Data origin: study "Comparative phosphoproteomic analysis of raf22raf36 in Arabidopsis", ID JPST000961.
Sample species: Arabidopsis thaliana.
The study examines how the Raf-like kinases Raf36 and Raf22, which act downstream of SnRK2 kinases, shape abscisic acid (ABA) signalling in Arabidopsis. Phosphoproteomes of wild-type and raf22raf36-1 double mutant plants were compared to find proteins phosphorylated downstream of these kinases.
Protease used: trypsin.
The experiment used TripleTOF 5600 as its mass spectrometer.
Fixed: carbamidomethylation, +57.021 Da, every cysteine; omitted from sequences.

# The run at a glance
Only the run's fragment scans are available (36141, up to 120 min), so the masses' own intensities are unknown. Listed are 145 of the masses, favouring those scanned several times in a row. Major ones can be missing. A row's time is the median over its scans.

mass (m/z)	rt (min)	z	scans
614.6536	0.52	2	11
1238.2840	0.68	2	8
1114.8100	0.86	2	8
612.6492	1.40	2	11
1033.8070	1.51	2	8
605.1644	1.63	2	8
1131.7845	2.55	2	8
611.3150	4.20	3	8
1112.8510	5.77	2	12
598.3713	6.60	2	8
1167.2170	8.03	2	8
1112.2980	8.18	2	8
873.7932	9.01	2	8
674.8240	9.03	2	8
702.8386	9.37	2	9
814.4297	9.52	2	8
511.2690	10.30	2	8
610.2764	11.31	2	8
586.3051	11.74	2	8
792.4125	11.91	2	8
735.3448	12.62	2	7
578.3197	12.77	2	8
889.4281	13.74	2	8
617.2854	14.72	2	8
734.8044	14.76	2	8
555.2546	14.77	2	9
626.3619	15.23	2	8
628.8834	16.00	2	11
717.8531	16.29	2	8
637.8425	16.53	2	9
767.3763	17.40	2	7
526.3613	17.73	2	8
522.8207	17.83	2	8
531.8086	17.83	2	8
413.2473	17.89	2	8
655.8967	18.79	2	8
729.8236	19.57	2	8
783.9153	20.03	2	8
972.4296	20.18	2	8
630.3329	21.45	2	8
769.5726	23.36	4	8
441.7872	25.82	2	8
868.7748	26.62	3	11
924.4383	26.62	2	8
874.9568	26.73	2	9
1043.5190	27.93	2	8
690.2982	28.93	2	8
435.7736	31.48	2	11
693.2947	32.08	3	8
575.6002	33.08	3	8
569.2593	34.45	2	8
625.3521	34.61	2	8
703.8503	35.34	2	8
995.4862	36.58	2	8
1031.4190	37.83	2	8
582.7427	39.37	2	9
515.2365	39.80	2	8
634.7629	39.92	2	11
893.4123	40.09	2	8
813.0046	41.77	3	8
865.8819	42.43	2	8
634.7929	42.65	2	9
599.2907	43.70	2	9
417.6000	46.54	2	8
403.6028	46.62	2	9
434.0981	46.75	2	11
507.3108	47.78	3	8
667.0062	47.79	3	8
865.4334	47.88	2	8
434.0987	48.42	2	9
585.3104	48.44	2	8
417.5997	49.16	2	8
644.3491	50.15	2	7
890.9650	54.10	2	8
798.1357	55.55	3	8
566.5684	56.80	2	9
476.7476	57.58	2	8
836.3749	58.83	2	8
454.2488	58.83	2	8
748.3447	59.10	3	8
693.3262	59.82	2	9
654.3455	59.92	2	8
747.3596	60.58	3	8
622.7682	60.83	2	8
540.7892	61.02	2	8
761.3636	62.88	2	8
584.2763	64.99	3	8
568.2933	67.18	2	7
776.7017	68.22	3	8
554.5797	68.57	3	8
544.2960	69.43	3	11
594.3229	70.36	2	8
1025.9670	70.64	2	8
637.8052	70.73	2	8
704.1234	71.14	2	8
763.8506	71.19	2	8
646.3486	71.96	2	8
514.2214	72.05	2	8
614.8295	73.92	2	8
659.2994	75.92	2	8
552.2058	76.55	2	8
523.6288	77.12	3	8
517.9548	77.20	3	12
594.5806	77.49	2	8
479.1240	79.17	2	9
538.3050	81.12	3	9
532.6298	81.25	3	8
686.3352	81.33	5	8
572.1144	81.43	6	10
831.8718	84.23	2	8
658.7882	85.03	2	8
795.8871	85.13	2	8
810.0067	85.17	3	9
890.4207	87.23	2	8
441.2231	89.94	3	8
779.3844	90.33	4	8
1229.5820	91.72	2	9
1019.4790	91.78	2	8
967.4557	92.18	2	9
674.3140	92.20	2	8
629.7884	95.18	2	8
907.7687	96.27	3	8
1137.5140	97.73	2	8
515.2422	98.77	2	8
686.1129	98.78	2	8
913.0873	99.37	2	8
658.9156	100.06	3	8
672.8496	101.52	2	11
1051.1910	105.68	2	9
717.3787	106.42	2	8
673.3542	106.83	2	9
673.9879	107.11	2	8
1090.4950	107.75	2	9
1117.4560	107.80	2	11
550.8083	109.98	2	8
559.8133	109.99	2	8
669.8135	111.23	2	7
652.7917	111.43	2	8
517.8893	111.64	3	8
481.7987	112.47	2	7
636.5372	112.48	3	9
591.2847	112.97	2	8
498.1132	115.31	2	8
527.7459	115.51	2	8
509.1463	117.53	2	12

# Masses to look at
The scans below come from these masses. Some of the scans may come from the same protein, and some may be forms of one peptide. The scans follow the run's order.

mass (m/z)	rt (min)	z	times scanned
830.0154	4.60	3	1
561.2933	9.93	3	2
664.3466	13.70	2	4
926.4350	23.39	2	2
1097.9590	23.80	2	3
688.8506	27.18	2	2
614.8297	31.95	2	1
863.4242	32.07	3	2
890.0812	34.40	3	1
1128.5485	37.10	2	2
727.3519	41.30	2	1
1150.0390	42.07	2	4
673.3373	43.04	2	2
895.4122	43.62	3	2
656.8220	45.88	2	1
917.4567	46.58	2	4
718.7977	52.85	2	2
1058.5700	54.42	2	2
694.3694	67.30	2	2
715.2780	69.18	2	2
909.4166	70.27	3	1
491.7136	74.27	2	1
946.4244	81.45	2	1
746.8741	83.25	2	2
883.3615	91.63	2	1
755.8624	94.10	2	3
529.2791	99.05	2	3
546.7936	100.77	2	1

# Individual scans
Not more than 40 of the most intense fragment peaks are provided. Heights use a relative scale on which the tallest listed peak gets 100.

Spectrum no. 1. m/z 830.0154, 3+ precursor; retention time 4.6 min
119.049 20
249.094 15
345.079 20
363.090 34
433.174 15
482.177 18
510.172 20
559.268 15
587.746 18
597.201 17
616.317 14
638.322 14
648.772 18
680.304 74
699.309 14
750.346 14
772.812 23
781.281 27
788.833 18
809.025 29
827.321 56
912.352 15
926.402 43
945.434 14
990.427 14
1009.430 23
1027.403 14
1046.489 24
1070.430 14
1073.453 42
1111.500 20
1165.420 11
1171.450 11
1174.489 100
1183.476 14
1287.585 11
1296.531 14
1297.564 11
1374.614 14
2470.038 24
Leading candidate: CSDFSTTIDSSLTM[+15.9949]VMGDDM[+31.9898]VK (0.60); alternatively CSDFSTTIDSSLTM[+15.9949]VM[+31.9898]GDDMVK (0.25)
Localization is not certain.
Source protein: Glyceraldehyde-3-phosphate dehydrogenase GAPA1, chloroplastic (GAPA1, P25856)
Labelled peaks (top candidate):
119.049 20 n/a
249.094 15 int(TM[+15.9949])
345.079 20 n/a
363.090 34 b3
433.174 15 n/a
482.177 18 a4
510.172 20 b4
559.268 15 n/a
587.746 18 y10++
597.201 17 b5
616.317 14 n/a
638.322 14 n/a
648.772 18 n/a
680.304 74 n/a
699.309 14 n/a
750.346 14 n/a
772.812 23 n/a
781.281 27 b7-H2O
788.833 18 y14++
809.025 29 n/a
827.321 56 y7
912.352 15 n/a
926.402 43 y8
945.434 14 n/a
990.427 14 n/a
1009.430 23 n/a
1027.403 14 b9
1046.489 24 n/a
1070.430 14 n/a
1073.453 42 y9
1111.500 20 n/a
1165.420 11 n/a
1171.450 11 n/a
1174.489 100 y10
1183.476 14 b11-H2O
1287.585 11 y11
1296.531 14 b12-H2O
1297.564 11 n/a
1374.614 14 y12
2470.038 24 n/a

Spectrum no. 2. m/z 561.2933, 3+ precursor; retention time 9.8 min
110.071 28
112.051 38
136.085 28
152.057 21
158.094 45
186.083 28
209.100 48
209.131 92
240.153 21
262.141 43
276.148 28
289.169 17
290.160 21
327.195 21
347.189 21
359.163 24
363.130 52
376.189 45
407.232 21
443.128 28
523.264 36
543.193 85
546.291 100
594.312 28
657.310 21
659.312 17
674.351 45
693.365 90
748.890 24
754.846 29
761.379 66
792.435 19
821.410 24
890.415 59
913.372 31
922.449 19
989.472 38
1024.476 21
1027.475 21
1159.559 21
Leading candidate: NATVHAVVESQGLNDK (0.90)
Source protein: Large ribosomal subunit protein bL21c (RPL21, P51412)
Labelled peaks:
110.071 28 imm(H)
112.051 38 n/a
136.085 28 n/a
152.057 21 n/a
158.094 45 a2
186.083 28 n/a
209.100 48 n/a
209.131 92 n/a
240.153 21 n/a
262.141 43 y2
276.148 28 n/a
289.169 17 n/a
290.160 21 n/a
327.195 21 n/a
347.189 21 b7++
359.163 24 y3-NH3
363.130 52 n/a
376.189 45 y3
407.232 21 n/a
443.128 28 n/a
523.264 36 b5
543.193 85 n/a
546.291 100 y5
594.312 28 n/a
657.310 21 y6-NH3
659.312 17 n/a
674.351 45 y6
693.365 90 b7
748.890 24 y14++
754.846 29 n/a
761.379 66 y7
792.435 19 b8
821.410 24 n/a
890.415 59 y8
913.372 31 n/a
922.449 19 n/a
989.472 38 n/a
1024.476 21 n/a
1027.475 21 n/a
1159.559 21 n/a

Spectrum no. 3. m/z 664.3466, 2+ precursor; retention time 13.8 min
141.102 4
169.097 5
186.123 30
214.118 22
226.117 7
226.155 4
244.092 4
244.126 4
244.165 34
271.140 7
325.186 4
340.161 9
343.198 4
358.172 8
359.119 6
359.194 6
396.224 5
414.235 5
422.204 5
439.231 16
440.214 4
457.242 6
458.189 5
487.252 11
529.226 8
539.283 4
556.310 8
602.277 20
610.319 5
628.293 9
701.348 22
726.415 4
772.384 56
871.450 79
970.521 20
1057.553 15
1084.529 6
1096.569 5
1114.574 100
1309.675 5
Leading candidate: NVGSVVAVDQDPK (0.99)
Source protein: Photosystem I reaction center subunit IV A, chloroplastic (PSAE1, Q9S831) (or a close relative)
Labelled peaks:
141.102 4 n/a
169.097 5 n/a
186.123 30 a2
214.118 22 b2
226.117 7 n/a
226.155 4 y2-H2O
244.092 4 int(DQ)
244.126 4 n/a
244.165 34 y2
271.140 7 b3
325.186 4 n/a
340.161 9 b4-H2O
343.198 4 int(VGSV)
358.172 8 b4
359.119 6 int(DQD)
359.194 6 y3
396.224 5 n/a
414.235 5 n/a
422.204 5 n/a
439.231 16 b5-H2O
440.214 4 b5-NH3
457.242 6 b5
458.189 5 int(VDQD)
487.252 11 y4
529.226 8 n/a
539.283 4 b6-NH3
556.310 8 b6
602.277 20 y5
610.319 5 b7-NH3
628.293 9 n/a
701.348 22 y6
726.415 4 b8
772.384 56 y7
871.450 79 y8
970.521 20 y9
1057.553 15 y10
1084.529 6 b11
1096.569 5 y11-H2O
1114.574 100 y11
1309.675 5 n/a

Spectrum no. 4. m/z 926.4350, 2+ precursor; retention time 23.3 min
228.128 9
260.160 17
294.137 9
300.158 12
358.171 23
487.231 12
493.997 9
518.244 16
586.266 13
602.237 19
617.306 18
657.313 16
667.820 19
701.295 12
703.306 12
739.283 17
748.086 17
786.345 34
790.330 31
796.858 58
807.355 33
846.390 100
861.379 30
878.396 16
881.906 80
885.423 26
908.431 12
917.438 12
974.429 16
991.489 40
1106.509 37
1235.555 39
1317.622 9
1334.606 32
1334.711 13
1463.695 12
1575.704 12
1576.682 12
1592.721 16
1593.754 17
Leading candidate: NISTNNYALDEVEEVAA (0.90)
Source protein: Photosystem I reaction center subunit IV A, chloroplastic (PSAE1, Q9S831)
Labelled peaks:
228.128 9 n/a
260.160 17 y3
294.137 9 n/a
300.158 12 n/a
358.171 23 n/a
487.231 12 n/a
493.997 9 n/a
518.244 16 y5
586.266 13 n/a
602.237 19 n/a
617.306 18 y6
657.313 16 n/a
667.820 19 n/a
701.295 12 n/a
703.306 12 n/a
739.283 17 n/a
748.086 17 n/a
786.345 34 n/a
790.330 31 b7-NH3
796.858 58 n/a
807.355 33 b7
846.390 100 n/a
861.379 30 y8
878.396 16 b8
881.906 80 n/a
885.423 26 n/a
908.431 12 n/a
917.438 12 parent-H2O++
974.429 16 n/a
991.489 40 b9
1106.509 37 b10
1235.555 39 b11
1317.622 9 b12-NH3
1334.606 32 b12
1334.711 13 n/a
1463.695 12 n/a
1575.704 12 b14-NH3
1576.682 12 n/a
1592.721 16 b14
1593.754 17 n/a

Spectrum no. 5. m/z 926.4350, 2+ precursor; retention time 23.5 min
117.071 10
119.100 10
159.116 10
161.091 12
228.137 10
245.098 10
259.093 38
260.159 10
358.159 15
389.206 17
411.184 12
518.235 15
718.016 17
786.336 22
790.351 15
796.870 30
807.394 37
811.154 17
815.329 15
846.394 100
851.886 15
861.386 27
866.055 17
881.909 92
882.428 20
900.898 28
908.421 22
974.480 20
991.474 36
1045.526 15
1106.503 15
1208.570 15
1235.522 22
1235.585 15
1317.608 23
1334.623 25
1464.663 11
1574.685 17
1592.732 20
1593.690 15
Same precursor as scan 4 and at about the same time. The peaks in common include scan 4's b9, b10, b12, b14, y3 and y8.
Leading candidate: NISTNNYALDEVEEVAA (0.99)
Source protein: Photosystem I reaction center subunit IV A, chloroplastic (PSAE1, Q9S831)
Labelled peaks:
117.071 10 n/a
119.100 10 n/a
159.116 10 n/a
161.091 12 y2
228.137 10 b2
245.098 10 n/a
259.093 38 n/a
260.159 10 y3
358.159 15 int(LDE)
389.206 17 y4
411.184 12 n/a
518.235 15 n/a
718.016 17 n/a
786.336 22 n/a
790.351 15 b7-NH3
796.870 30 n/a
807.394 37 n/a
811.154 17 n/a
815.329 15 n/a
846.394 100 n/a
851.886 15 n/a
861.386 27 y8
866.055 17 n/a
881.909 92 n/a
882.428 20 n/a
900.898 28 n/a
908.421 22 n/a
974.480 20 y9
991.474 36 b9
1045.526 15 n/a
1106.503 15 b10
1208.570 15 y11
1235.522 22 n/a
1235.585 15 n/a
1317.608 23 b12-NH3
1334.623 25 b12
1464.663 11 n/a
1574.685 17 b14-H2O
1592.732 20 b14
1593.690 15 n/a

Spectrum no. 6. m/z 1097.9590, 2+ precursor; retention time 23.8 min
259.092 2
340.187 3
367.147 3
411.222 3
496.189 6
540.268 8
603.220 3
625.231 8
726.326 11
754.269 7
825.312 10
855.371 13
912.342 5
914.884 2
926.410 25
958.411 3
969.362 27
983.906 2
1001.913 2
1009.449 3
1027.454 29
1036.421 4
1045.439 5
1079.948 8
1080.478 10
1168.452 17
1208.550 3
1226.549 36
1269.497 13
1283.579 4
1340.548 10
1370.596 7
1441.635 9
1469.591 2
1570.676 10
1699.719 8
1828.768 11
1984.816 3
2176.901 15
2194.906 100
Leading candidate: PLEAEGEEATAQGSAEEESSSS (0.99)
Source protein: GrpE protein homolog (EMB1241, Q9XQC7)
Labelled peaks:
259.092 2 int(EE)
340.187 3 b3
367.147 3 y4
411.222 3 b4
496.189 6 y5
540.268 8 b5
603.220 3 n/a
625.231 8 y6
726.326 11 b7
754.269 7 y7
825.312 10 y8
855.371 13 b8
912.342 5 y9
914.884 2 n/a
926.410 25 b9
958.411 3 n/a
969.362 27 y10
983.906 2 n/a
1001.913 2 n/a
1009.449 3 b10-H2O
1027.454 29 b10
1036.421 4 n/a
1045.439 5 n/a
1079.948 8 n/a
1080.478 10 b11-H2O
1168.452 17 y12
1208.550 3 b12-H2O
1226.549 36 b12
1269.497 13 y13
1283.579 4 b13
1340.548 10 y14
1370.596 7 b14
1441.635 9 b15
1469.591 2 y15
1570.676 10 b16
1699.719 8 b17
1828.768 11 b18
1984.816 3 b20-H2O
2176.901 15 n/a
2194.906 100 parent

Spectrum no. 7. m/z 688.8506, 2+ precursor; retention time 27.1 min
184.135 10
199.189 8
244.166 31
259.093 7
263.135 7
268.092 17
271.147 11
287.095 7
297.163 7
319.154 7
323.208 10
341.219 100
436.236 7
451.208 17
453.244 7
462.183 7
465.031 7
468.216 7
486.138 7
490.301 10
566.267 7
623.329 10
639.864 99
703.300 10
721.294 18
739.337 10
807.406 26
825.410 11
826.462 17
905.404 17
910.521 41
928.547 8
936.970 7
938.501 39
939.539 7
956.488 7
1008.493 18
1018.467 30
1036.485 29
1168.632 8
Leading candidate: RNS[+79.9663]ISTPSLPPK (0.95)
Source protein: Kinesin-like protein KIN-14A (KIN14A, Q9LX99)
Labelled peaks:
184.135 10 n/a
199.189 8 n/a
244.166 31 y2
259.093 7 n/a
263.135 7 n/a
268.092 17 n/a
271.147 11 b2
287.095 7 n/a
297.163 7 n/a
319.154 7 n/a
323.208 10 y3-H2O
341.219 100 y3
436.236 7 n/a
451.208 17 n/a
453.244 7 n/a
462.183 7 n/a
465.031 7 n/a
468.216 7 n/a
486.138 7 n/a
490.301 10 n/a
566.267 7 n/a
623.329 10 n/a
639.864 99 parent-H3PO4++
703.300 10 n/a
721.294 18 b6-H2O
739.337 10 n/a
807.406 26 n/a
825.410 11 b8-H3PO4
826.462 17 y8
905.404 17 b8-H2O
910.521 41 n/a
928.547 8 n/a
936.970 7 n/a
938.501 39 b9-H3PO4
939.539 7 y9
956.488 7 n/a
1008.493 18 n/a
1018.467 30 b9-H2O
1036.485 29 b9
1168.632 8 n/a

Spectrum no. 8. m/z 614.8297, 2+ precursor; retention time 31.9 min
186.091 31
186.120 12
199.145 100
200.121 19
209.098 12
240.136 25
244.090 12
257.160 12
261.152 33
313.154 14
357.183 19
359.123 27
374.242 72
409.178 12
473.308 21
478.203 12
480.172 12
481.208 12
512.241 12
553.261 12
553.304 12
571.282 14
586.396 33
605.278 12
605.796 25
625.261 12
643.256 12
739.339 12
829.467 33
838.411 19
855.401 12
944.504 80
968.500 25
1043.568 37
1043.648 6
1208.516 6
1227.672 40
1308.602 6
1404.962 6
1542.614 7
Leading candidate: ANVDDQIVLNK (0.99)
Source protein: Large ribosomal subunit protein bL21c (RPL21, P51412)
Labelled peaks:
186.091 31 b2
186.120 12 n/a
199.145 100 n/a
200.121 19 n/a
209.098 12 n/a
240.136 25 n/a
244.090 12 int(DQ)
257.160 12 a3
261.152 33 y2
313.154 14 n/a
357.183 19 n/a
359.123 27 n/a
374.242 72 y3
409.178 12 n/a
473.308 21 y4
478.203 12 n/a
480.172 12 n/a
481.208 12 n/a
512.241 12 n/a
553.261 12 n/a
553.304 12 n/a
571.282 14 n/a
586.396 33 y5
605.278 12 n/a
605.796 25 n/a
625.261 12 b6-H2O
643.256 12 b6
739.339 12 b7-NH3
829.467 33 y7
838.411 19 b8-NH3
855.401 12 n/a
944.504 80 y8
968.500 25 b9
1043.568 37 y9
1043.648 6 n/a
1208.516 6 n/a
1227.672 40 n/a
1308.602 6 n/a
1404.962 6 n/a
1542.614 7 n/a

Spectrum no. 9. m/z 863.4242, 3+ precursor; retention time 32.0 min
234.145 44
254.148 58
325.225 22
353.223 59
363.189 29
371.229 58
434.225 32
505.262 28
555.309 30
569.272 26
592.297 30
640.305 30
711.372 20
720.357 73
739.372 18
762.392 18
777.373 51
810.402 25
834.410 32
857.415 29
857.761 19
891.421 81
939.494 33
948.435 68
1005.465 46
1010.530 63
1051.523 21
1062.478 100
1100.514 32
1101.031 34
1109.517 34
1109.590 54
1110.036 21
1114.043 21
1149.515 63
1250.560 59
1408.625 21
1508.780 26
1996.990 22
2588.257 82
Leading candidate: LASVPSGGGGGVAVASATSGGGGGGGASAAESK (0.99)
Source protein: Large ribosomal subunit protein P2y (RPP2B, Q9SLF7)
Labelled peaks:
234.145 44 y2
254.148 58 b3-H2O
325.225 22 n/a
353.223 59 b4-H2O
363.189 29 y3
371.229 58 b4
434.225 32 y4
505.262 28 y5
555.309 30 b6
569.272 26 n/a
592.297 30 y6
640.305 30 n/a
711.372 20 n/a
720.357 73 y8
739.372 18 n/a
762.392 18 n/a
777.373 51 y9
810.402 25 n/a
834.410 32 y10
857.415 29 parent-H2O+++
857.761 19 parent-NH3+++
891.421 81 y11
939.494 33 b12
948.435 68 y12
1005.465 46 y13
1010.530 63 b13
1051.523 21 n/a
1062.478 100 y14
1100.514 32 y29-H2O++
1101.031 34 n/a
1109.517 34 y29++
1109.590 54 b14
1110.036 21 n/a
1114.043 21 n/a
1149.515 63 y15
1250.560 59 y16
1408.625 21 y18
1508.780 26 b19-H2O
1996.990 22 b27
2588.257 82 parent

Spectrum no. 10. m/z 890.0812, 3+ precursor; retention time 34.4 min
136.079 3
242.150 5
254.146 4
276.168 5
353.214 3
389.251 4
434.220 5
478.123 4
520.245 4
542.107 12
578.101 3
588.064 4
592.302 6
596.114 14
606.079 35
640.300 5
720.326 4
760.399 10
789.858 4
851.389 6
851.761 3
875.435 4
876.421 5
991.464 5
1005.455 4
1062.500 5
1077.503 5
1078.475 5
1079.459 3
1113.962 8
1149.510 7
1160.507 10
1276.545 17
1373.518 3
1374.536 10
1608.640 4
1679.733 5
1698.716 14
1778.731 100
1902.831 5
Leading candidate: LASVPSGGGGGVAVAS[+79.9663]ATSGGGGGGGASAAESK (0.20); alternatively LAS[+79.9663]VPSGGGGGVAVASATSGGGGGGGASAAESK (0.15); alternatively LASVPS[+79.9663]GGGGGVAVASATSGGGGGGGASAAESK (0.10); alternatively LASVPSGGGGGVAVASAT[+79.9663]SGGGGGGGASAAESK (0.10)
Localization is not certain.
Source protein: Large ribosomal subunit protein P2y (RPP2B, Q9SLF7), if the peptide is right
Labelled peaks (top candidate):
136.079 3 n/a
242.150 5 n/a
254.146 4 b3-H2O
276.168 5 n/a
353.214 3 b4-H2O
389.251 4 n/a
434.220 5 y4
478.123 4 n/a
520.245 4 n/a
542.107 12 n/a
578.101 3 n/a
588.064 4 n/a
592.302 6 y6
596.114 14 n/a
606.079 35 n/a
640.300 5 n/a
720.326 4 n/a
760.399 10 n/a
789.858 4 n/a
851.389 6 n/a
851.761 3 n/a
875.435 4 n/a
876.421 5 n/a
991.464 5 n/a
1005.455 4 y13
1062.500 5 y14
1077.503 5 n/a
1078.475 5 n/a
1079.459 3 n/a
1113.962 8 n/a
1149.510 7 y15
1160.507 10 n/a
1276.545 17 n/a
1373.518 3 n/a
1374.536 10 n/a
1608.640 4 n/a
1679.733 5 n/a
1698.716 14 n/a
1778.731 100 n/a
1902.831 5 n/a

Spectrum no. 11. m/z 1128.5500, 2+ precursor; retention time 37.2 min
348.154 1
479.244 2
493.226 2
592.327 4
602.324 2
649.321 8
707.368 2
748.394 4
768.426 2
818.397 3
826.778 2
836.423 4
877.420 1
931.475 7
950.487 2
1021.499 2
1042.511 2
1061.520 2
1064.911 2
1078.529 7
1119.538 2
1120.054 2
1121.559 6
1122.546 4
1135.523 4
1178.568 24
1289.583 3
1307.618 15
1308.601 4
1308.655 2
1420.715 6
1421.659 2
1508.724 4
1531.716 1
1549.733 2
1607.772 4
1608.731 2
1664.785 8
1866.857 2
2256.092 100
Leading candidate: LTYTLDEIEGPFEVGSDGSVK (0.99)
Source protein: Oxygen-evolving enhancer protein 1-2, chloroplastic (PSBO2, Q9S841)
Labelled peaks:
348.154 1 n/a
479.244 2 b4
493.226 2 int(YTLD)
592.327 4 b5
602.324 2 n/a
649.321 8 y7
707.368 2 b6
748.394 4 y8
768.426 2 n/a
818.397 3 b7-H2O
826.778 2 n/a
836.423 4 n/a
877.420 1 y9
931.475 7 b8-H2O
950.487 2 n/a
1021.499 2 y19++
1042.511 2 n/a
1061.520 2 n/a
1064.911 2 n/a
1078.529 7 b9
1119.538 2 parent-H2O++
1120.054 2 parent-NH3++
1121.559 6 y11
1122.546 4 n/a
1135.523 4 n/a
1178.568 24 y12
1289.583 3 y13-H2O
1307.618 15 y13
1308.601 4 n/a
1308.655 2 n/a
1420.715 6 y14
1421.659 2 n/a
1508.724 4 b13
1531.716 1 y15-H2O
1549.733 2 y15
1607.772 4 b14
1608.731 2 n/a
1664.785 8 b15
1866.857 2 b17
2256.092 100 parent

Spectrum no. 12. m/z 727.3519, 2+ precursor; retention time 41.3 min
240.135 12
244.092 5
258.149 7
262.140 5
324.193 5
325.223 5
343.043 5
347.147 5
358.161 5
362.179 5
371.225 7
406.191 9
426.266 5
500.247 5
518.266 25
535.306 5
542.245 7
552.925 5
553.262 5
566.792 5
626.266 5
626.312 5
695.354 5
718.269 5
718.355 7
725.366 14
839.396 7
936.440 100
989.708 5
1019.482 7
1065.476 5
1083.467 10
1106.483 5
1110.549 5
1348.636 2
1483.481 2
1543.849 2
Leading candidate: GVTLM[+15.9949]PNVGYGSDK (0.99)
Source protein: Large ribosomal subunit protein eL32z (RPL32A, P49211) (or a close relative)
Labelled peaks:
240.135 12 b3-H2O
244.092 5 n/a
258.149 7 b3
262.140 5 y2
324.193 5 n/a
325.223 5 n/a
343.043 5 n/a
347.147 5 n/a
358.161 5 n/a
362.179 5 n/a
371.225 7 b4
406.191 9 y4
426.266 5 n/a
500.247 5 b5-H2O
518.266 25 b5
535.306 5 n/a
542.245 7 y10++
552.925 5 n/a
553.262 5 n/a
566.792 5 n/a
626.266 5 y6
626.312 5 n/a
695.354 5 parent-CH4SO++
718.269 5 n/a
718.355 7 parent-H2O++
725.366 14 n/a
839.396 7 y8
936.440 100 y9
989.708 5 n/a
1019.482 7 y10-CH4SO
1065.476 5 y10-H2O
1083.467 10 y10
1106.483 5 n/a
1110.549 5 n/a
1348.636 2 n/a
1483.481 2 n/a
1543.849 2 n/a

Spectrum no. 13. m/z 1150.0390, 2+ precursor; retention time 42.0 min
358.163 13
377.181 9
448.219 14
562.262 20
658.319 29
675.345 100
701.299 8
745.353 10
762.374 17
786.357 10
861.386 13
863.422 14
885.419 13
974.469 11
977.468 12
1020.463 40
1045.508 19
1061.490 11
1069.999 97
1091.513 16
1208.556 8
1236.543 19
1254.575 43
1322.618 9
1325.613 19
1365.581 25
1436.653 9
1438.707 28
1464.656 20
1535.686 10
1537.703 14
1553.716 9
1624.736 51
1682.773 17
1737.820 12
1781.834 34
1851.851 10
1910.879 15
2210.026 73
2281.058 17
Compared with scan 4, this peptide measures about 447.21 Da heavier. The peaks in common include scan 4's y8. Moved by the same mass: scan 4's b7 to 1254.575 (b11 here), b8 to 1325.613 (b12 here), b9 to 1438.707 (b13 here), b10 to 1553.716 (b14 here), b11 to 1682.773 (b15 here).
Leading candidate: VNYANISTNNYALDEVEEVAA (0.99)
Source protein: Photosystem I reaction center subunit IV A, chloroplastic (PSAE1, Q9S831)
Labelled peaks:
358.163 13 int(LDE)
377.181 9 b3
448.219 14 b4
562.262 20 b5
658.319 29 b6-NH3
675.345 100 b6
701.299 8 n/a
745.353 10 b7-NH3
762.374 17 b7
786.357 10 n/a
861.386 13 y8
863.422 14 b8
885.419 13 n/a
974.469 11 y9
977.468 12 b9
1020.463 40 n/a
1045.508 19 y10
1061.490 11 n/a
1069.999 97 n/a
1091.513 16 b10
1208.556 8 n/a
1236.543 19 n/a
1254.575 43 b11
1322.618 9 y12
1325.613 19 b12
1365.581 25 n/a
1436.653 9 y13
1438.707 28 b13
1464.656 20 n/a
1535.686 10 n/a
1537.703 14 y14
1553.716 9 b14
1624.736 51 y15
1682.773 17 b15
1737.820 12 y16
1781.834 34 b16
1851.851 10 y17
1910.879 15 b17
2210.026 73 b20
2281.058 17 n/a

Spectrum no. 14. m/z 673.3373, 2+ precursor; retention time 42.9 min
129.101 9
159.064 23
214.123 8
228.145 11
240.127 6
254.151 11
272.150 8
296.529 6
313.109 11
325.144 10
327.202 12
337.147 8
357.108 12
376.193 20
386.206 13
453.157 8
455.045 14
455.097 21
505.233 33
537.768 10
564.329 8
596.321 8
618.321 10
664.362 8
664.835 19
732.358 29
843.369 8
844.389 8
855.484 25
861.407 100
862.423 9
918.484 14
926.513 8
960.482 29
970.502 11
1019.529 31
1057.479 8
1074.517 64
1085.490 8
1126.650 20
Leading candidate: ASINVENIESNR (0.99)
Source protein: Fructose-bisphosphate aldolase 5, cytosolic (FBA5, O65581)
Labelled peaks:
129.101 9 n/a
159.064 23 n/a
214.123 8 n/a
228.145 11 n/a
240.127 6 n/a
254.151 11 b3-H2O
272.150 8 n/a
296.529 6 n/a
313.109 11 n/a
325.144 10 n/a
327.202 12 int(INV)
337.147 8 n/a
357.108 12 n/a
376.193 20 y3
386.206 13 b4
453.157 8 n/a
455.045 14 n/a
455.097 21 n/a
505.233 33 y4
537.768 10 y9++
564.329 8 n/a
596.321 8 n/a
618.321 10 y5
664.362 8 n/a
664.835 19 parent-NH3++
732.358 29 y6
843.369 8 n/a
844.389 8 y7-NH3
855.484 25 n/a
861.407 100 y7
862.423 9 n/a
918.484 14 n/a
926.513 8 n/a
960.482 29 y8
970.502 11 b9
1019.529 31 n/a
1057.479 8 y9-NH3
1074.517 64 y9
1085.490 8 n/a
1126.650 20 n/a

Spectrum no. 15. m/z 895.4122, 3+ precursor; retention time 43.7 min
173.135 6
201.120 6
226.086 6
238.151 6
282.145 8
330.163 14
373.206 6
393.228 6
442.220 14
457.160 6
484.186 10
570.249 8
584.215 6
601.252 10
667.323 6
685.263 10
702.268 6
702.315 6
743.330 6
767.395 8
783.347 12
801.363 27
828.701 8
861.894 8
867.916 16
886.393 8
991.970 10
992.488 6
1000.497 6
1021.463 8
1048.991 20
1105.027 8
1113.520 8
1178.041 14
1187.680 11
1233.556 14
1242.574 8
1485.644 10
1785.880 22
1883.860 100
Leading candidate: SIEEENVPTTVDSGAADTTVKS[+79.9663]PEK (0.65); alternatively SIEEENVPTTVDSGAADT[+79.9663]TVKSPEK (0.10); alternatively SIEEENVPTTVDS[+79.9663]GAADTTVKSPEK (0.05); alternatively SIEEENVPTTVDSGAADTT[+79.9663]VKSPEK (0.05)
Localization is not certain.
Source protein: Histone H1.2 (At2g30620, P26569)
Labelled peaks (top candidate):
173.135 6 n/a
201.120 6 b2
226.086 6 n/a
238.151 6 n/a
282.145 8 n/a
330.163 14 b3
373.206 6 y3
393.228 6 n/a
442.220 14 n/a
457.160 6 n/a
484.186 10 n/a
570.249 8 b5-H2O
584.215 6 n/a
601.252 10 n/a
667.323 6 n/a
685.263 10 b6-NH3
702.268 6 n/a
702.315 6 n/a
743.330 6 y14++
767.395 8 n/a
783.347 12 b7-H2O
801.363 27 b7
828.701 8 y23+++
861.894 8 n/a
867.916 16 n/a
886.393 8 n/a
991.970 10 y19++
992.488 6 n/a
1000.497 6 n/a
1021.463 8 n/a
1048.991 20 y20++
1105.027 8 n/a
1113.520 8 y21++
1178.041 14 y22++
1187.680 11 n/a
1233.556 14 y23-H2O++
1242.574 8 y23++
1485.644 10 y14
1785.880 22 y18-H3PO4
1883.860 100 y18

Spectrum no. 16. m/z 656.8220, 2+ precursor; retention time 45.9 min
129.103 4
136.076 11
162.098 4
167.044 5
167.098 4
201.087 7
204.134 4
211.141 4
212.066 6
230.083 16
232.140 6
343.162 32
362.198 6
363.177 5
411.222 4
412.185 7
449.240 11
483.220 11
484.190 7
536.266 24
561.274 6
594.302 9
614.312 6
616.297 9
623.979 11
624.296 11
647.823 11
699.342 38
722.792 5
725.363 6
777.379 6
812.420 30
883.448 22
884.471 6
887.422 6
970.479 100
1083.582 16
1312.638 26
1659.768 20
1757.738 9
Leading candidate: NDISALYSSGASK (0.99)
Source protein: GDSL esterase/lipase 22 (GLL22, Q1H583)
Labelled peaks:
129.103 4 y1-H2O
136.076 11 imm(Y)
162.098 4 n/a
167.044 5 n/a
167.098 4 n/a
201.087 7 n/a
204.134 4 n/a
211.141 4 n/a
212.066 6 b2-H2O
230.083 16 n/a
232.140 6 n/a
343.162 32 b3
362.198 6 y4
363.177 5 n/a
411.222 4 n/a
412.185 7 b4-H2O
449.240 11 y5
483.220 11 b5-H2O
484.190 7 n/a
536.266 24 y6
561.274 6 n/a
594.302 9 n/a
614.312 6 b6
616.297 9 n/a
623.979 11 n/a
624.296 11 n/a
647.823 11 parent-H2O++
699.342 38 y7
722.792 5 n/a
725.363 6 n/a
777.379 6 b7
812.420 30 y8
883.448 22 y9
884.471 6 n/a
887.422 6 n/a
970.479 100 y10
1083.582 16 y11
1312.638 26 parent
1659.768 20 n/a
1757.738 9 n/a

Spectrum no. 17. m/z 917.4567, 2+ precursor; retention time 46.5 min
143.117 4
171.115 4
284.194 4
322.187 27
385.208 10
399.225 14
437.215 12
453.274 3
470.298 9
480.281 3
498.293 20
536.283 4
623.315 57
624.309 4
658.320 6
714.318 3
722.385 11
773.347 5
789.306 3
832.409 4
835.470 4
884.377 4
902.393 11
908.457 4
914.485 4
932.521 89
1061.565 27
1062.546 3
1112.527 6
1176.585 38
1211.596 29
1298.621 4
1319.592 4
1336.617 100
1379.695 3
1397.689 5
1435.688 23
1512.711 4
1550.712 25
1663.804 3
Leading candidate: GILDVCDEPLVSVDFR (0.99)
Source protein: Glyceraldehyde-3-phosphate dehydrogenase GAPA1, chloroplastic (GAPA1, P25856) (or a close relative)
Labelled peaks:
143.117 4 a2
171.115 4 b2
284.194 4 b3
322.187 27 y2
385.208 10 n/a
399.225 14 b4
437.215 12 y3
453.274 3 n/a
470.298 9 a5
480.281 3 b5-H2O
498.293 20 b5
536.283 4 y4
623.315 57 y5
624.309 4 n/a
658.320 6 b6
714.318 3 n/a
722.385 11 y6
773.347 5 b7
789.306 3 n/a
832.409 4 y14++
835.470 4 y7
884.377 4 b8-H2O
902.393 11 b8
908.457 4 parent-H2O++
914.485 4 n/a
932.521 89 y8
1061.565 27 y9
1062.546 3 n/a
1112.527 6 b10
1176.585 38 y10
1211.596 29 b11
1298.621 4 b12
1319.592 4 y11-NH3
1336.617 100 y11
1379.695 3 b13-H2O
1397.689 5 b13
1435.688 23 y12
1512.711 4 b14
1550.712 25 y13
1663.804 3 y14

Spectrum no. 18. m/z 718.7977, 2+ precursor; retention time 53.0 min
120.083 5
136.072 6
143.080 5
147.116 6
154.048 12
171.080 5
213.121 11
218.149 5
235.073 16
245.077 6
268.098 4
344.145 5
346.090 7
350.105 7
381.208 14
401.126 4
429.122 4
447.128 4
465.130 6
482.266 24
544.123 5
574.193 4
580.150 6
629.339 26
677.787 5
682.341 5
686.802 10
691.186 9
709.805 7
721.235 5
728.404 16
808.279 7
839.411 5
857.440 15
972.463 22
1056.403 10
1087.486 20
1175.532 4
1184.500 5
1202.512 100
Leading candidate: SM[+15.9949]DDDEVFTYAK (0.99)
Source protein: Pyridoxal 5'-phosphate synthase subunit PDX1.1 (PDX11, O80448)
Labelled peaks:
120.083 5 imm(F)
136.072 6 n/a
143.080 5 n/a
147.116 6 n/a
154.048 12 n/a
171.080 5 n/a
213.121 11 n/a
218.149 5 y2
235.073 16 b2
245.077 6 int(DE)
268.098 4 n/a
344.145 5 int(DEV)
346.090 7 int(DDD)
350.105 7 b3
381.208 14 y3
401.126 4 n/a
429.122 4 n/a
447.128 4 n/a
465.130 6 b4
482.266 24 y4
544.123 5 n/a
574.193 4 n/a
580.150 6 b5
629.339 26 y5
677.787 5 n/a
682.341 5 n/a
686.802 10 parent-CH4SO++
691.186 9 b6-H2O
709.805 7 parent-H2O++
721.235 5 n/a
728.404 16 y6
808.279 7 b7
839.411 5 n/a
857.440 15 y7
972.463 22 y8
1056.403 10 b9
1087.486 20 y9
1175.532 4 n/a
1184.500 5 y10-H2O
1202.512 100 y10

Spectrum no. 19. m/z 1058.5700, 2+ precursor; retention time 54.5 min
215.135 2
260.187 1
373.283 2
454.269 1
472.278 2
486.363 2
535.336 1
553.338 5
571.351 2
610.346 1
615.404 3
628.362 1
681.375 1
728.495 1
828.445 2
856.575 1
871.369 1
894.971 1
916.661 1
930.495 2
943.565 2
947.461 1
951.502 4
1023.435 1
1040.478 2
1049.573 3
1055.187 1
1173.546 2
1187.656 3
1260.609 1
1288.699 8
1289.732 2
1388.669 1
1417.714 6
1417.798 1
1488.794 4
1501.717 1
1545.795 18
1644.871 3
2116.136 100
Leading candidate: TILGSVGAETEDSQIELLLK (0.99)
Source protein: Large ribosomal subunit protein P2y (RPP2B, Q9SLF7)
Labelled peaks:
215.135 2 b2
260.187 1 n/a
373.283 2 y3
454.269 1 b5-H2O
472.278 2 b5
486.363 2 y4
535.336 1 n/a
553.338 5 b6-H2O
571.351 2 b6
610.346 1 b7-H2O
615.404 3 y5
628.362 1 b7
681.375 1 n/a
728.495 1 y6
828.445 2 b9
856.575 1 n/a
871.369 1 n/a
894.971 1 y17++
916.661 1 n/a
930.495 2 n/a
943.565 2 y8
947.461 1 n/a
951.502 4 y18++
1023.435 1 n/a
1040.478 2 n/a
1049.573 3 parent-H2O++
1055.187 1 n/a
1173.546 2 b12
1187.656 3 y10
1260.609 1 b13
1288.699 8 y11
1289.732 2 n/a
1388.669 1 b14
1417.714 6 y12
1417.798 1 n/a
1488.794 4 y13
1501.717 1 b15
1545.795 18 y14
1644.871 3 y15
2116.136 100 parent

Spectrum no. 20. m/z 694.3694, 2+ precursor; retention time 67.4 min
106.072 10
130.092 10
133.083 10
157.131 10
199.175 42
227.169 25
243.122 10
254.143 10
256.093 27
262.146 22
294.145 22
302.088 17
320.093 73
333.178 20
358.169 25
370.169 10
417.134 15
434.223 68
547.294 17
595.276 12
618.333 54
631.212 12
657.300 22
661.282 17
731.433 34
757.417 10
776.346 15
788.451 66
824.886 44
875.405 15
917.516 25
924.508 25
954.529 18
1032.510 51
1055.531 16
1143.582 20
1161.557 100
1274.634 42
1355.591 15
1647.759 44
Leading candidate: ILEDEGIAITADK (0.99)
Source protein: Large ribosomal subunit protein P1w (RPP1A, Q8LCW9) (or a close relative)
Labelled peaks:
106.072 10 n/a
130.092 10 n/a
133.083 10 n/a
157.131 10 n/a
199.175 42 n/a
227.169 25 n/a
243.122 10 n/a
254.143 10 n/a
256.093 27 n/a
262.146 22 n/a
294.145 22 n/a
302.088 17 n/a
320.093 73 n/a
333.178 20 y3
358.169 25 n/a
370.169 10 n/a
417.134 15 n/a
434.223 68 y4
547.294 17 n/a
595.276 12 n/a
618.333 54 y6
631.212 12 n/a
657.300 22 b6
661.282 17 n/a
731.433 34 y7
757.417 10 n/a
776.346 15 n/a
788.451 66 y8
824.886 44 n/a
875.405 15 n/a
917.516 25 n/a
924.508 25 n/a
954.529 18 b9
1032.510 51 y10
1055.531 16 n/a
1143.582 20 n/a
1161.557 100 y11
1274.634 42 y12
1355.591 15 n/a
1647.759 44 n/a

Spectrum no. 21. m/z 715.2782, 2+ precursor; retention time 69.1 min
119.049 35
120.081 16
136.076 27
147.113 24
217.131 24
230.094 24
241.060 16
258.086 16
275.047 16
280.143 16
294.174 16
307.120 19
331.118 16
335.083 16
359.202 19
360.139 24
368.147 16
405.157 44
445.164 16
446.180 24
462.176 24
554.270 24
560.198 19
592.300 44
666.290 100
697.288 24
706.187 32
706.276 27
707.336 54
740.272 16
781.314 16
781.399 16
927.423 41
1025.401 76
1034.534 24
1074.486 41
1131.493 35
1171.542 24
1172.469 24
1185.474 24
Leading candidate: CPFGYDSQT[+79.9663]FK (0.55); alternatively CPFGYDS[+79.9663]QTFK (0.40)
Localization is not certain.
Source protein: Protein NCA1 (NCA1, Q9M2V1)
Labelled peaks (top candidate):
119.049 35 n/a
120.081 16 imm(F)
136.076 27 imm(Y)
147.113 24 y1
217.131 24 n/a
230.094 24 a2
241.060 16 n/a
258.086 16 b2
275.047 16 n/a
280.143 16 n/a
294.174 16 n/a
307.120 19 n/a
331.118 16 n/a
335.083 16 n/a
359.202 19 n/a
360.139 24 n/a
368.147 16 n/a
405.157 44 b3
445.164 16 n/a
446.180 24 n/a
462.176 24 b4
554.270 24 n/a
560.198 19 n/a
592.300 44 y5-H3PO4
666.290 100 parent-H3PO4++
697.288 24 n/a
706.187 32 n/a
706.276 27 parent-H2O++
707.336 54 y6-H3PO4
740.272 16 b6
781.314 16 n/a
781.399 16 n/a
927.423 41 y8-H3PO4
1025.401 76 y8
1034.534 24 n/a
1074.486 41 y9-H3PO4
1131.493 35 n/a
1171.542 24 y10-H3PO4
1172.469 24 y9
1185.474 24 b10-H3PO4

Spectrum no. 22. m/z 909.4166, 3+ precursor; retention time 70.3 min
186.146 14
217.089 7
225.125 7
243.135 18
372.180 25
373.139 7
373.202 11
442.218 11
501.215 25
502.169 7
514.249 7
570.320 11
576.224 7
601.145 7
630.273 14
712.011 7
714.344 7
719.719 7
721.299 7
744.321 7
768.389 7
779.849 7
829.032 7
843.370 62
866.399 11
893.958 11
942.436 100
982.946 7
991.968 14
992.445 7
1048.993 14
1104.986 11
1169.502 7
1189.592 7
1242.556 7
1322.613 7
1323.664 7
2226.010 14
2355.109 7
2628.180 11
Leading candidate: [+42.0106]-SIEEENVPTTVDSGAADTTVKS[+79.9663]PEK (0.85)
Source protein: Histone H1.2 (At2g30620, P26569)
Labelled peaks:
186.146 14 n/a
217.089 7 n/a
225.125 7 b2-H2O
243.135 18 b2
372.180 25 b3
373.139 7 n/a
373.202 11 y3
442.218 11 n/a
501.215 25 b4
502.169 7 n/a
514.249 7 int(PTTVD)
570.320 11 y5-H3PO4
576.224 7 n/a
601.145 7 n/a
630.273 14 b5
712.011 7 n/a
714.344 7 n/a
719.719 7 n/a
721.299 7 n/a
744.321 7 n/a
768.389 7 n/a
779.849 7 n/a
829.032 7 n/a
843.370 62 b7
866.399 11 y24+++
893.958 11 n/a
942.436 100 y18++
982.946 7 y19-H2O++
991.968 14 y19++
992.445 7 n/a
1048.993 14 y20++
1104.986 11 y21-NH3++
1169.502 7 y22-NH3++
1189.592 7 n/a
1242.556 7 y23++
1322.613 7 n/a
1323.664 7 n/a
2226.010 14 y21
2355.109 7 n/a
2628.180 11 n/a

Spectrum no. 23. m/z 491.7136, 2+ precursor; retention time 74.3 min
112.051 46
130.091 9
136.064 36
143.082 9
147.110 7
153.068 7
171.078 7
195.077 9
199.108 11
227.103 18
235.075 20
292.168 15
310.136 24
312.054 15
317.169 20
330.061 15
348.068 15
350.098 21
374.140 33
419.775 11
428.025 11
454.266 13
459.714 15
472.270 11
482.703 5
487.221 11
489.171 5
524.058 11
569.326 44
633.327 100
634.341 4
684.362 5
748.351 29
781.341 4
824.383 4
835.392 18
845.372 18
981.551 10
Leading candidate: M[+15.9949]SDPEM[+15.9949]IK (0.98)
Source protein: Pyridoxal 5'-phosphate synthase subunit PDX1.1 (PDX11, O80448)
Labelled peaks:
112.051 46 n/a
130.091 9 n/a
136.064 36 n/a
143.082 9 n/a
147.110 7 y1
153.068 7 n/a
171.078 7 b2-CH4SO
195.077 9 n/a
199.108 11 n/a
227.103 18 n/a
235.075 20 b2
292.168 15 n/a
310.136 24 n/a
312.054 15 n/a
317.169 20 y5++
330.061 15 n/a
348.068 15 n/a
350.098 21 b3
374.140 33 int(PEM[+15.9949])
419.775 11 n/a
428.025 11 n/a
454.266 13 n/a
459.714 15 parent-CH4SO++
472.270 11 n/a
482.703 5 parent-H2O++
487.221 11 int(PEM[+15.9949]I)
489.171 5 n/a
524.058 11 n/a
569.326 44 y5-CH4SO
633.327 100 y5
634.341 4 n/a
684.362 5 n/a
748.351 29 y6
781.341 4 n/a
824.383 4 n/a
835.392 18 y7
845.372 18 n/a
981.551 10 n/a

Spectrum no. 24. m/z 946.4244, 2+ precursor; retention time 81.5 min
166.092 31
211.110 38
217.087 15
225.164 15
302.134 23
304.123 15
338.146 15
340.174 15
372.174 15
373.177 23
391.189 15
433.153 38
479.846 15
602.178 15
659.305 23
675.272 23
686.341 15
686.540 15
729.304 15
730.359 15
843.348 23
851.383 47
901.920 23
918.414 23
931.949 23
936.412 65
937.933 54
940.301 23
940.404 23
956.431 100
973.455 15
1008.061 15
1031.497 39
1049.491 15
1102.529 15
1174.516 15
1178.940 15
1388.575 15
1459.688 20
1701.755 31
Leading candidate: SEDTPNGAALSTDEIEATA (0.90)
Source protein: hypothetical protein (AT9943_LOCUS3095, A0A7G2DYR0)
Labelled peaks:
166.092 31 n/a
211.110 38 n/a
217.087 15 n/a
225.164 15 n/a
302.134 23 int(EAT)
304.123 15 n/a
338.146 15 n/a
340.174 15 n/a
372.174 15 int(EIE)
373.177 23 y4-H2O
391.189 15 y4
433.153 38 b4
479.846 15 n/a
602.178 15 n/a
659.305 23 n/a
675.272 23 n/a
686.341 15 n/a
686.540 15 n/a
729.304 15 n/a
730.359 15 n/a
843.348 23 b9
851.383 47 n/a
901.920 23 n/a
918.414 23 y9-H2O
931.949 23 n/a
936.412 65 y9
937.933 54 n/a
940.301 23 n/a
940.404 23 n/a
956.431 100 b10
973.455 15 n/a
1008.061 15 n/a
1031.497 39 y10-H2O
1049.491 15 y10
1102.529 15 y11-H2O
1174.516 15 n/a
1178.940 15 n/a
1388.575 15 b14
1459.688 20 y15
1701.755 31 b17

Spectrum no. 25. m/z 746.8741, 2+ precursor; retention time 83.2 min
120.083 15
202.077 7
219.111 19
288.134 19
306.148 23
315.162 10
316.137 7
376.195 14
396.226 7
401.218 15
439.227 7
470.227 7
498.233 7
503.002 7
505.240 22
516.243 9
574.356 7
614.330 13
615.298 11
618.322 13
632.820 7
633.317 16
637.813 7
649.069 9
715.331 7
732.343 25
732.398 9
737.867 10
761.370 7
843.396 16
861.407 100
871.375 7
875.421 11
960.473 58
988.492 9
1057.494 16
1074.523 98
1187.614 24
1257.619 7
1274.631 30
Compared with scan 14, this peptide measures about 147.07 Da heavier. Shared peaks include that scan's y3, y4, y5, y7, y8 and y9.
Leading candidate: FASINVENIESNR (0.99)
Source protein: Fructose-bisphosphate aldolase 5, cytosolic (FBA5, O65581)
Labelled peaks:
120.083 15 imm(F)
202.077 7 n/a
219.111 19 b2
288.134 19 b3-H2O
306.148 23 b3
315.162 10 n/a
316.137 7 n/a
376.195 14 y3
396.226 7 n/a
401.218 15 b4-H2O
439.227 7 n/a
470.227 7 n/a
498.233 7 n/a
503.002 7 n/a
505.240 22 y4
516.243 9 b5-NH3
574.356 7 n/a
614.330 13 b6-H2O
615.298 11 n/a
618.322 13 y5
632.820 7 n/a
633.317 16 n/a
637.813 7 y11++
649.069 9 n/a
715.331 7 y6-NH3
732.343 25 n/a
732.398 9 n/a
737.867 10 parent-H2O++
761.370 7 b7
843.396 16 y7-H2O
861.407 100 y7
871.375 7 n/a
875.421 11 b8
960.473 58 y8
988.492 9 b9
1057.494 16 y9-NH3
1074.523 98 y9
1187.614 24 y10
1257.619 7 y11-NH3
1274.631 30 y11

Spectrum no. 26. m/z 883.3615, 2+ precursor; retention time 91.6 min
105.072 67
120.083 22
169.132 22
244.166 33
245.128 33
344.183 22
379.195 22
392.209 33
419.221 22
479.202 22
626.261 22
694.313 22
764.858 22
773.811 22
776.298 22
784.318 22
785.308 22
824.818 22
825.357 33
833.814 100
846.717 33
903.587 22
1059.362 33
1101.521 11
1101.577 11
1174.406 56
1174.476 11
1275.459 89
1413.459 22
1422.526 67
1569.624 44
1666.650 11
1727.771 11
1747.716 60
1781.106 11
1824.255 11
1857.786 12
Leading candidate: VPFFTDDEESSST[+79.9663]PK (0.35); alternatively VPFFTDDEESS[+79.9663]STPK (0.20); alternatively VPFFTDDEES[+79.9663]SSTPK (0.20); alternatively VPFFTDDEESSS[+79.9663]TPK (0.15)
Localization is not certain.
Source protein: Nuclear pore complex protein NUP98A (NUP98A, Q8RY25)
Labelled peaks (top candidate):
105.072 67 n/a
120.083 22 imm(F)
169.132 22 a2
244.166 33 y2
245.128 33 int(PF)
344.183 22 n/a
379.195 22 n/a
392.209 33 n/a
419.221 22 n/a
479.202 22 n/a
626.261 22 n/a
694.313 22 n/a
764.858 22 n/a
773.811 22 n/a
776.298 22 y13-H2O++
784.318 22 n/a
785.308 22 y13++
824.818 22 y14-H2O++
825.357 33 n/a
833.814 100 y14++
846.717 33 n/a
903.587 22 n/a
1059.362 33 n/a
1101.521 11 n/a
1101.577 11 n/a
1174.406 56 y10
1174.476 11 n/a
1275.459 89 y11
1413.459 22 n/a
1422.526 67 y12
1569.624 44 y13
1666.650 11 y14
1727.771 11 n/a
1747.716 60 n/a
1781.106 11 n/a
1824.255 11 n/a
1857.786 12 n/a

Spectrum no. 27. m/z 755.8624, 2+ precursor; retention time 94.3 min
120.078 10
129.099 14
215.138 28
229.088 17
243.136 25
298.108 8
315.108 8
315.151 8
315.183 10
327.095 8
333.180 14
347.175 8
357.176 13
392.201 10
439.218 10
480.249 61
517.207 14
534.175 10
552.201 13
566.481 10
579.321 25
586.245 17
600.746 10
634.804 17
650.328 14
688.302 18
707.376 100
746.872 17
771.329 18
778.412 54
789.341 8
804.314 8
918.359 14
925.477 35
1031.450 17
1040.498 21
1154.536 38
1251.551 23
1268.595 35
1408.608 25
Leading candidate: LENNDFAGAVFEGK (0.99)
Source protein: Large ribosomal subunit protein uL10c (RPL10, Q9FY50)
Labelled peaks:
120.078 10 n/a
129.099 14 n/a
215.138 28 a2
229.088 17 n/a
243.136 25 b2
298.108 8 n/a
315.108 8 n/a
315.151 8 n/a
315.183 10 n/a
327.095 8 n/a
333.180 14 y3
347.175 8 int(FAGA)
357.176 13 b3
392.201 10 n/a
439.218 10 n/a
480.249 61 y4
517.207 14 n/a
534.175 10 n/a
552.201 13 n/a
566.481 10 n/a
579.321 25 y5
586.245 17 b5
600.746 10 n/a
634.804 17 y12++
650.328 14 n/a
688.302 18 n/a
707.376 100 y7
746.872 17 parent-H2O++
771.329 18 n/a
778.412 54 y8
789.341 8 n/a
804.314 8 n/a
918.359 14 n/a
925.477 35 y9
1031.450 17 n/a
1040.498 21 y10
1154.536 38 y11
1251.551 23 y12-NH3
1268.595 35 y12
1408.608 25 n/a

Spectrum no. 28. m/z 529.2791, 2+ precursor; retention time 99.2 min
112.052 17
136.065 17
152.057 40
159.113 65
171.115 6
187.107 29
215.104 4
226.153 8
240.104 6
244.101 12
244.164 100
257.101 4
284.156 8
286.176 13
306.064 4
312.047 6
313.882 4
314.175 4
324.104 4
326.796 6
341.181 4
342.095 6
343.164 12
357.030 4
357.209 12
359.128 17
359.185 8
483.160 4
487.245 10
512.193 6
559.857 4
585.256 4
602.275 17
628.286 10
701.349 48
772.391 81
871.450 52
Compared with scan 3, this peptide measures about 270.13 Da lighter. The peaks in common include scan 3's y2, y4, y5, y6, y7 and y8. Shifted by that mass: that scan's b5 to 187.107 (b2 here), b6 to 286.176 (b3 here).
Leading candidate: SVVAVDQDPK (0.99)
Source protein: Photosystem I reaction center subunit IV A, chloroplastic (PSAE1, Q9S831) (or a close relative)
Labelled peaks:
112.052 17 n/a
136.065 17 n/a
152.057 40 n/a
159.113 65 a2
171.115 6 n/a
187.107 29 b2
215.104 4 int(VD)
226.153 8 y2-H2O
240.104 6 n/a
244.101 12 n/a
244.164 100 y2
257.101 4 n/a
284.156 8 n/a
286.176 13 b3
306.064 4 n/a
312.047 6 n/a
313.882 4 n/a
314.175 4 n/a
324.104 4 n/a
326.796 6 n/a
341.181 4 y3-H2O
342.095 6 n/a
343.164 12 n/a
357.030 4 n/a
357.209 12 b4
359.128 17 n/a
359.185 8 n/a
483.160 4 n/a
487.245 10 y4
512.193 6 n/a
559.857 4 n/a
585.256 4 y5-NH3
602.275 17 y5
628.286 10 n/a
701.349 48 y6
772.391 81 y7
871.450 52 y8

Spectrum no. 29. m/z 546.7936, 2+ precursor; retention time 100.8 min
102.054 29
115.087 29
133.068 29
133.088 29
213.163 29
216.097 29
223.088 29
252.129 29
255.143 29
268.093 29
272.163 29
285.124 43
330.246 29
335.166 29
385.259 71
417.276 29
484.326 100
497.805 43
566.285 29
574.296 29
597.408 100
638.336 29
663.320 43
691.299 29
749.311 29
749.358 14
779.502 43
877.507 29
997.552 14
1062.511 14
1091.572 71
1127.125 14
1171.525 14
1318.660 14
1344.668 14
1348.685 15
Leading candidate: TNS[+79.9663]LLVLPR (0.98)
Source protein: E3 ubiquitin-protein ligase ATL6 (ATL6, Q8RXX9)
Labelled peaks:
102.054 29 n/a
115.087 29 n/a
133.068 29 n/a
133.088 29 n/a
213.163 29 n/a
216.097 29 b2
223.088 29 n/a
252.129 29 n/a
255.143 29 y2-NH3
268.093 29 n/a
272.163 29 n/a
285.124 43 b3-H3PO4
330.246 29 n/a
335.166 29 n/a
385.259 71 y3
417.276 29 n/a
484.326 100 y4
497.805 43 parent-H3PO4++
566.285 29 n/a
574.296 29 n/a
597.408 100 y5
638.336 29 n/a
663.320 43 n/a
691.299 29 b6-NH3
749.311 29 n/a
749.358 14 n/a
779.502 43 y7-H3PO4
877.507 29 y7
997.552 14 n/a
1062.511 14 n/a
1091.572 71 n/a
1127.125 14 n/a
1171.525 14 n/a
1318.660 14 n/a
1344.668 14 n/a
1348.685 15 n/a

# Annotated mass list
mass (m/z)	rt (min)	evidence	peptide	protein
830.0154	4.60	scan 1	CSDFSTTIDSSLTM[+15.9949]VMGDDM[+31.9898]VK (site uncertain)	GAPA1
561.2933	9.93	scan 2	NATVHAVVESQGLNDK	RPL21
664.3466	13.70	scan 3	NVGSVVAVDQDPK	PSAE1 (or a close relative)
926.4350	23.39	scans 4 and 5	NISTNNYALDEVEEVAA	PSAE1
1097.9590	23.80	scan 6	PLEAEGEEATAQGSAEEESSSS	GrpE protein homolog (Q9XQC7)
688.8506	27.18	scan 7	RNS[+79.9663]ISTPSLPPK	KIN14A
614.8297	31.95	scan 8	ANVDDQIVLNK	RPL21
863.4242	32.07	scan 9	LASVPSGGGGGVAVASATSGGGGGGGASAAESK	RPP2B
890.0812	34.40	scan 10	LASVPSGGGGGVAVAS[+79.9663]ATSGGGGGGGASAAESK (only a guess)	RPP2B, if the peptide is right
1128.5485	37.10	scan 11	LTYTLDEIEGPFEVGSDGSVK	PSBO2
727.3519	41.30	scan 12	GVTLM[+15.9949]PNVGYGSDK	RPL32A (or a close relative)
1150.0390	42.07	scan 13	VNYANISTNNYALDEVEEVAA	PSAE1
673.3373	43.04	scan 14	ASINVENIESNR	FBA5
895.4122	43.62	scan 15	SIEEENVPTTVDSGAADTTVKS[+79.9663]PEK (site uncertain)	At2g30620
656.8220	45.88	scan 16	NDISALYSSGASK	GLL22
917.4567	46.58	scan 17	GILDVCDEPLVSVDFR	GAPA1 (or a close relative)
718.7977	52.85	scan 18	SM[+15.9949]DDDEVFTYAK	PDX11
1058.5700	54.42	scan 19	TILGSVGAETEDSQIELLLK	RPP2B
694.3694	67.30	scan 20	ILEDEGIAITADK	RPP1A (or a close relative)
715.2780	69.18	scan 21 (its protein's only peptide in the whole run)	CPFGYDSQT[+79.9663]FK (site uncertain)	NCA1 (rests on one peptide)
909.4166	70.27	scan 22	[+42.0106]-SIEEENVPTTVDSGAADTTVKS[+79.9663]PEK	At2g30620
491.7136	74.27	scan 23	M[+15.9949]SDPEM[+15.9949]IK	PDX11
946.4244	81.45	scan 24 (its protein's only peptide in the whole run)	SEDTPNGAALSTDEIEATA	hypothetical protein (A0A7G2DYR0) (rests on one peptide)
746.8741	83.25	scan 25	FASINVENIESNR	FBA5
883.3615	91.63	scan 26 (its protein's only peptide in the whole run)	VPFFTDDEESSST[+79.9663]PK (site uncertain)	NUP98A (rests on one peptide)
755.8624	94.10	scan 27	LENNDFAGAVFEGK	RPL10
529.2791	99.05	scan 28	SVVAVDQDPK	PSAE1 (or a close relative)
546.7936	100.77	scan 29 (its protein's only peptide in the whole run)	TNS[+79.9663]LLVLPR	ATL6 (rests on one peptide)

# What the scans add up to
- Scans 1 and 17: 2 peptides of Glyceraldehyde-3-phosphate dehydrogenase GAPA1, chloroplastic (GAPA1, P25856). These scans cover residues 332-369 of its 396 residues. 1 of the peptides could also come from a close relative.
- Scans 2 and 8: 2 peptides of Large ribosomal subunit protein bL21c (RPL21, P51412). These scans cover residues 127-137 and 156-171 of its 220 residues.
- Scans 3, 4, 5, 13 and 28: 4 peptides of Photosystem I reaction center subunit IV A, chloroplastic (PSAE1, Q9S831). These scans cover residues 99-111 and 123-143 of its 143 residues. 2 of the peptides could also come from a close relative.
- Scans 9 and 19: 2 peptides of Large ribosomal subunit protein P2y (RPP2B, Q9SLF7). These scans cover residues 25-44 and 62-94 of its 115 residues. Scan 10 may belong here too.
- Scans 14 and 25: 2 peptides of Fructose-bisphosphate aldolase 5, cytosolic (FBA5, O65581). These scans cover residues 40-52 of its 358 residues.
- Scans 18 and 23: 2 peptides of Pyridoxal 5'-phosphate synthase subunit PDX1.1 (PDX11, O80448). These scans cover residues 78-85 and 193-204 of its 309 residues.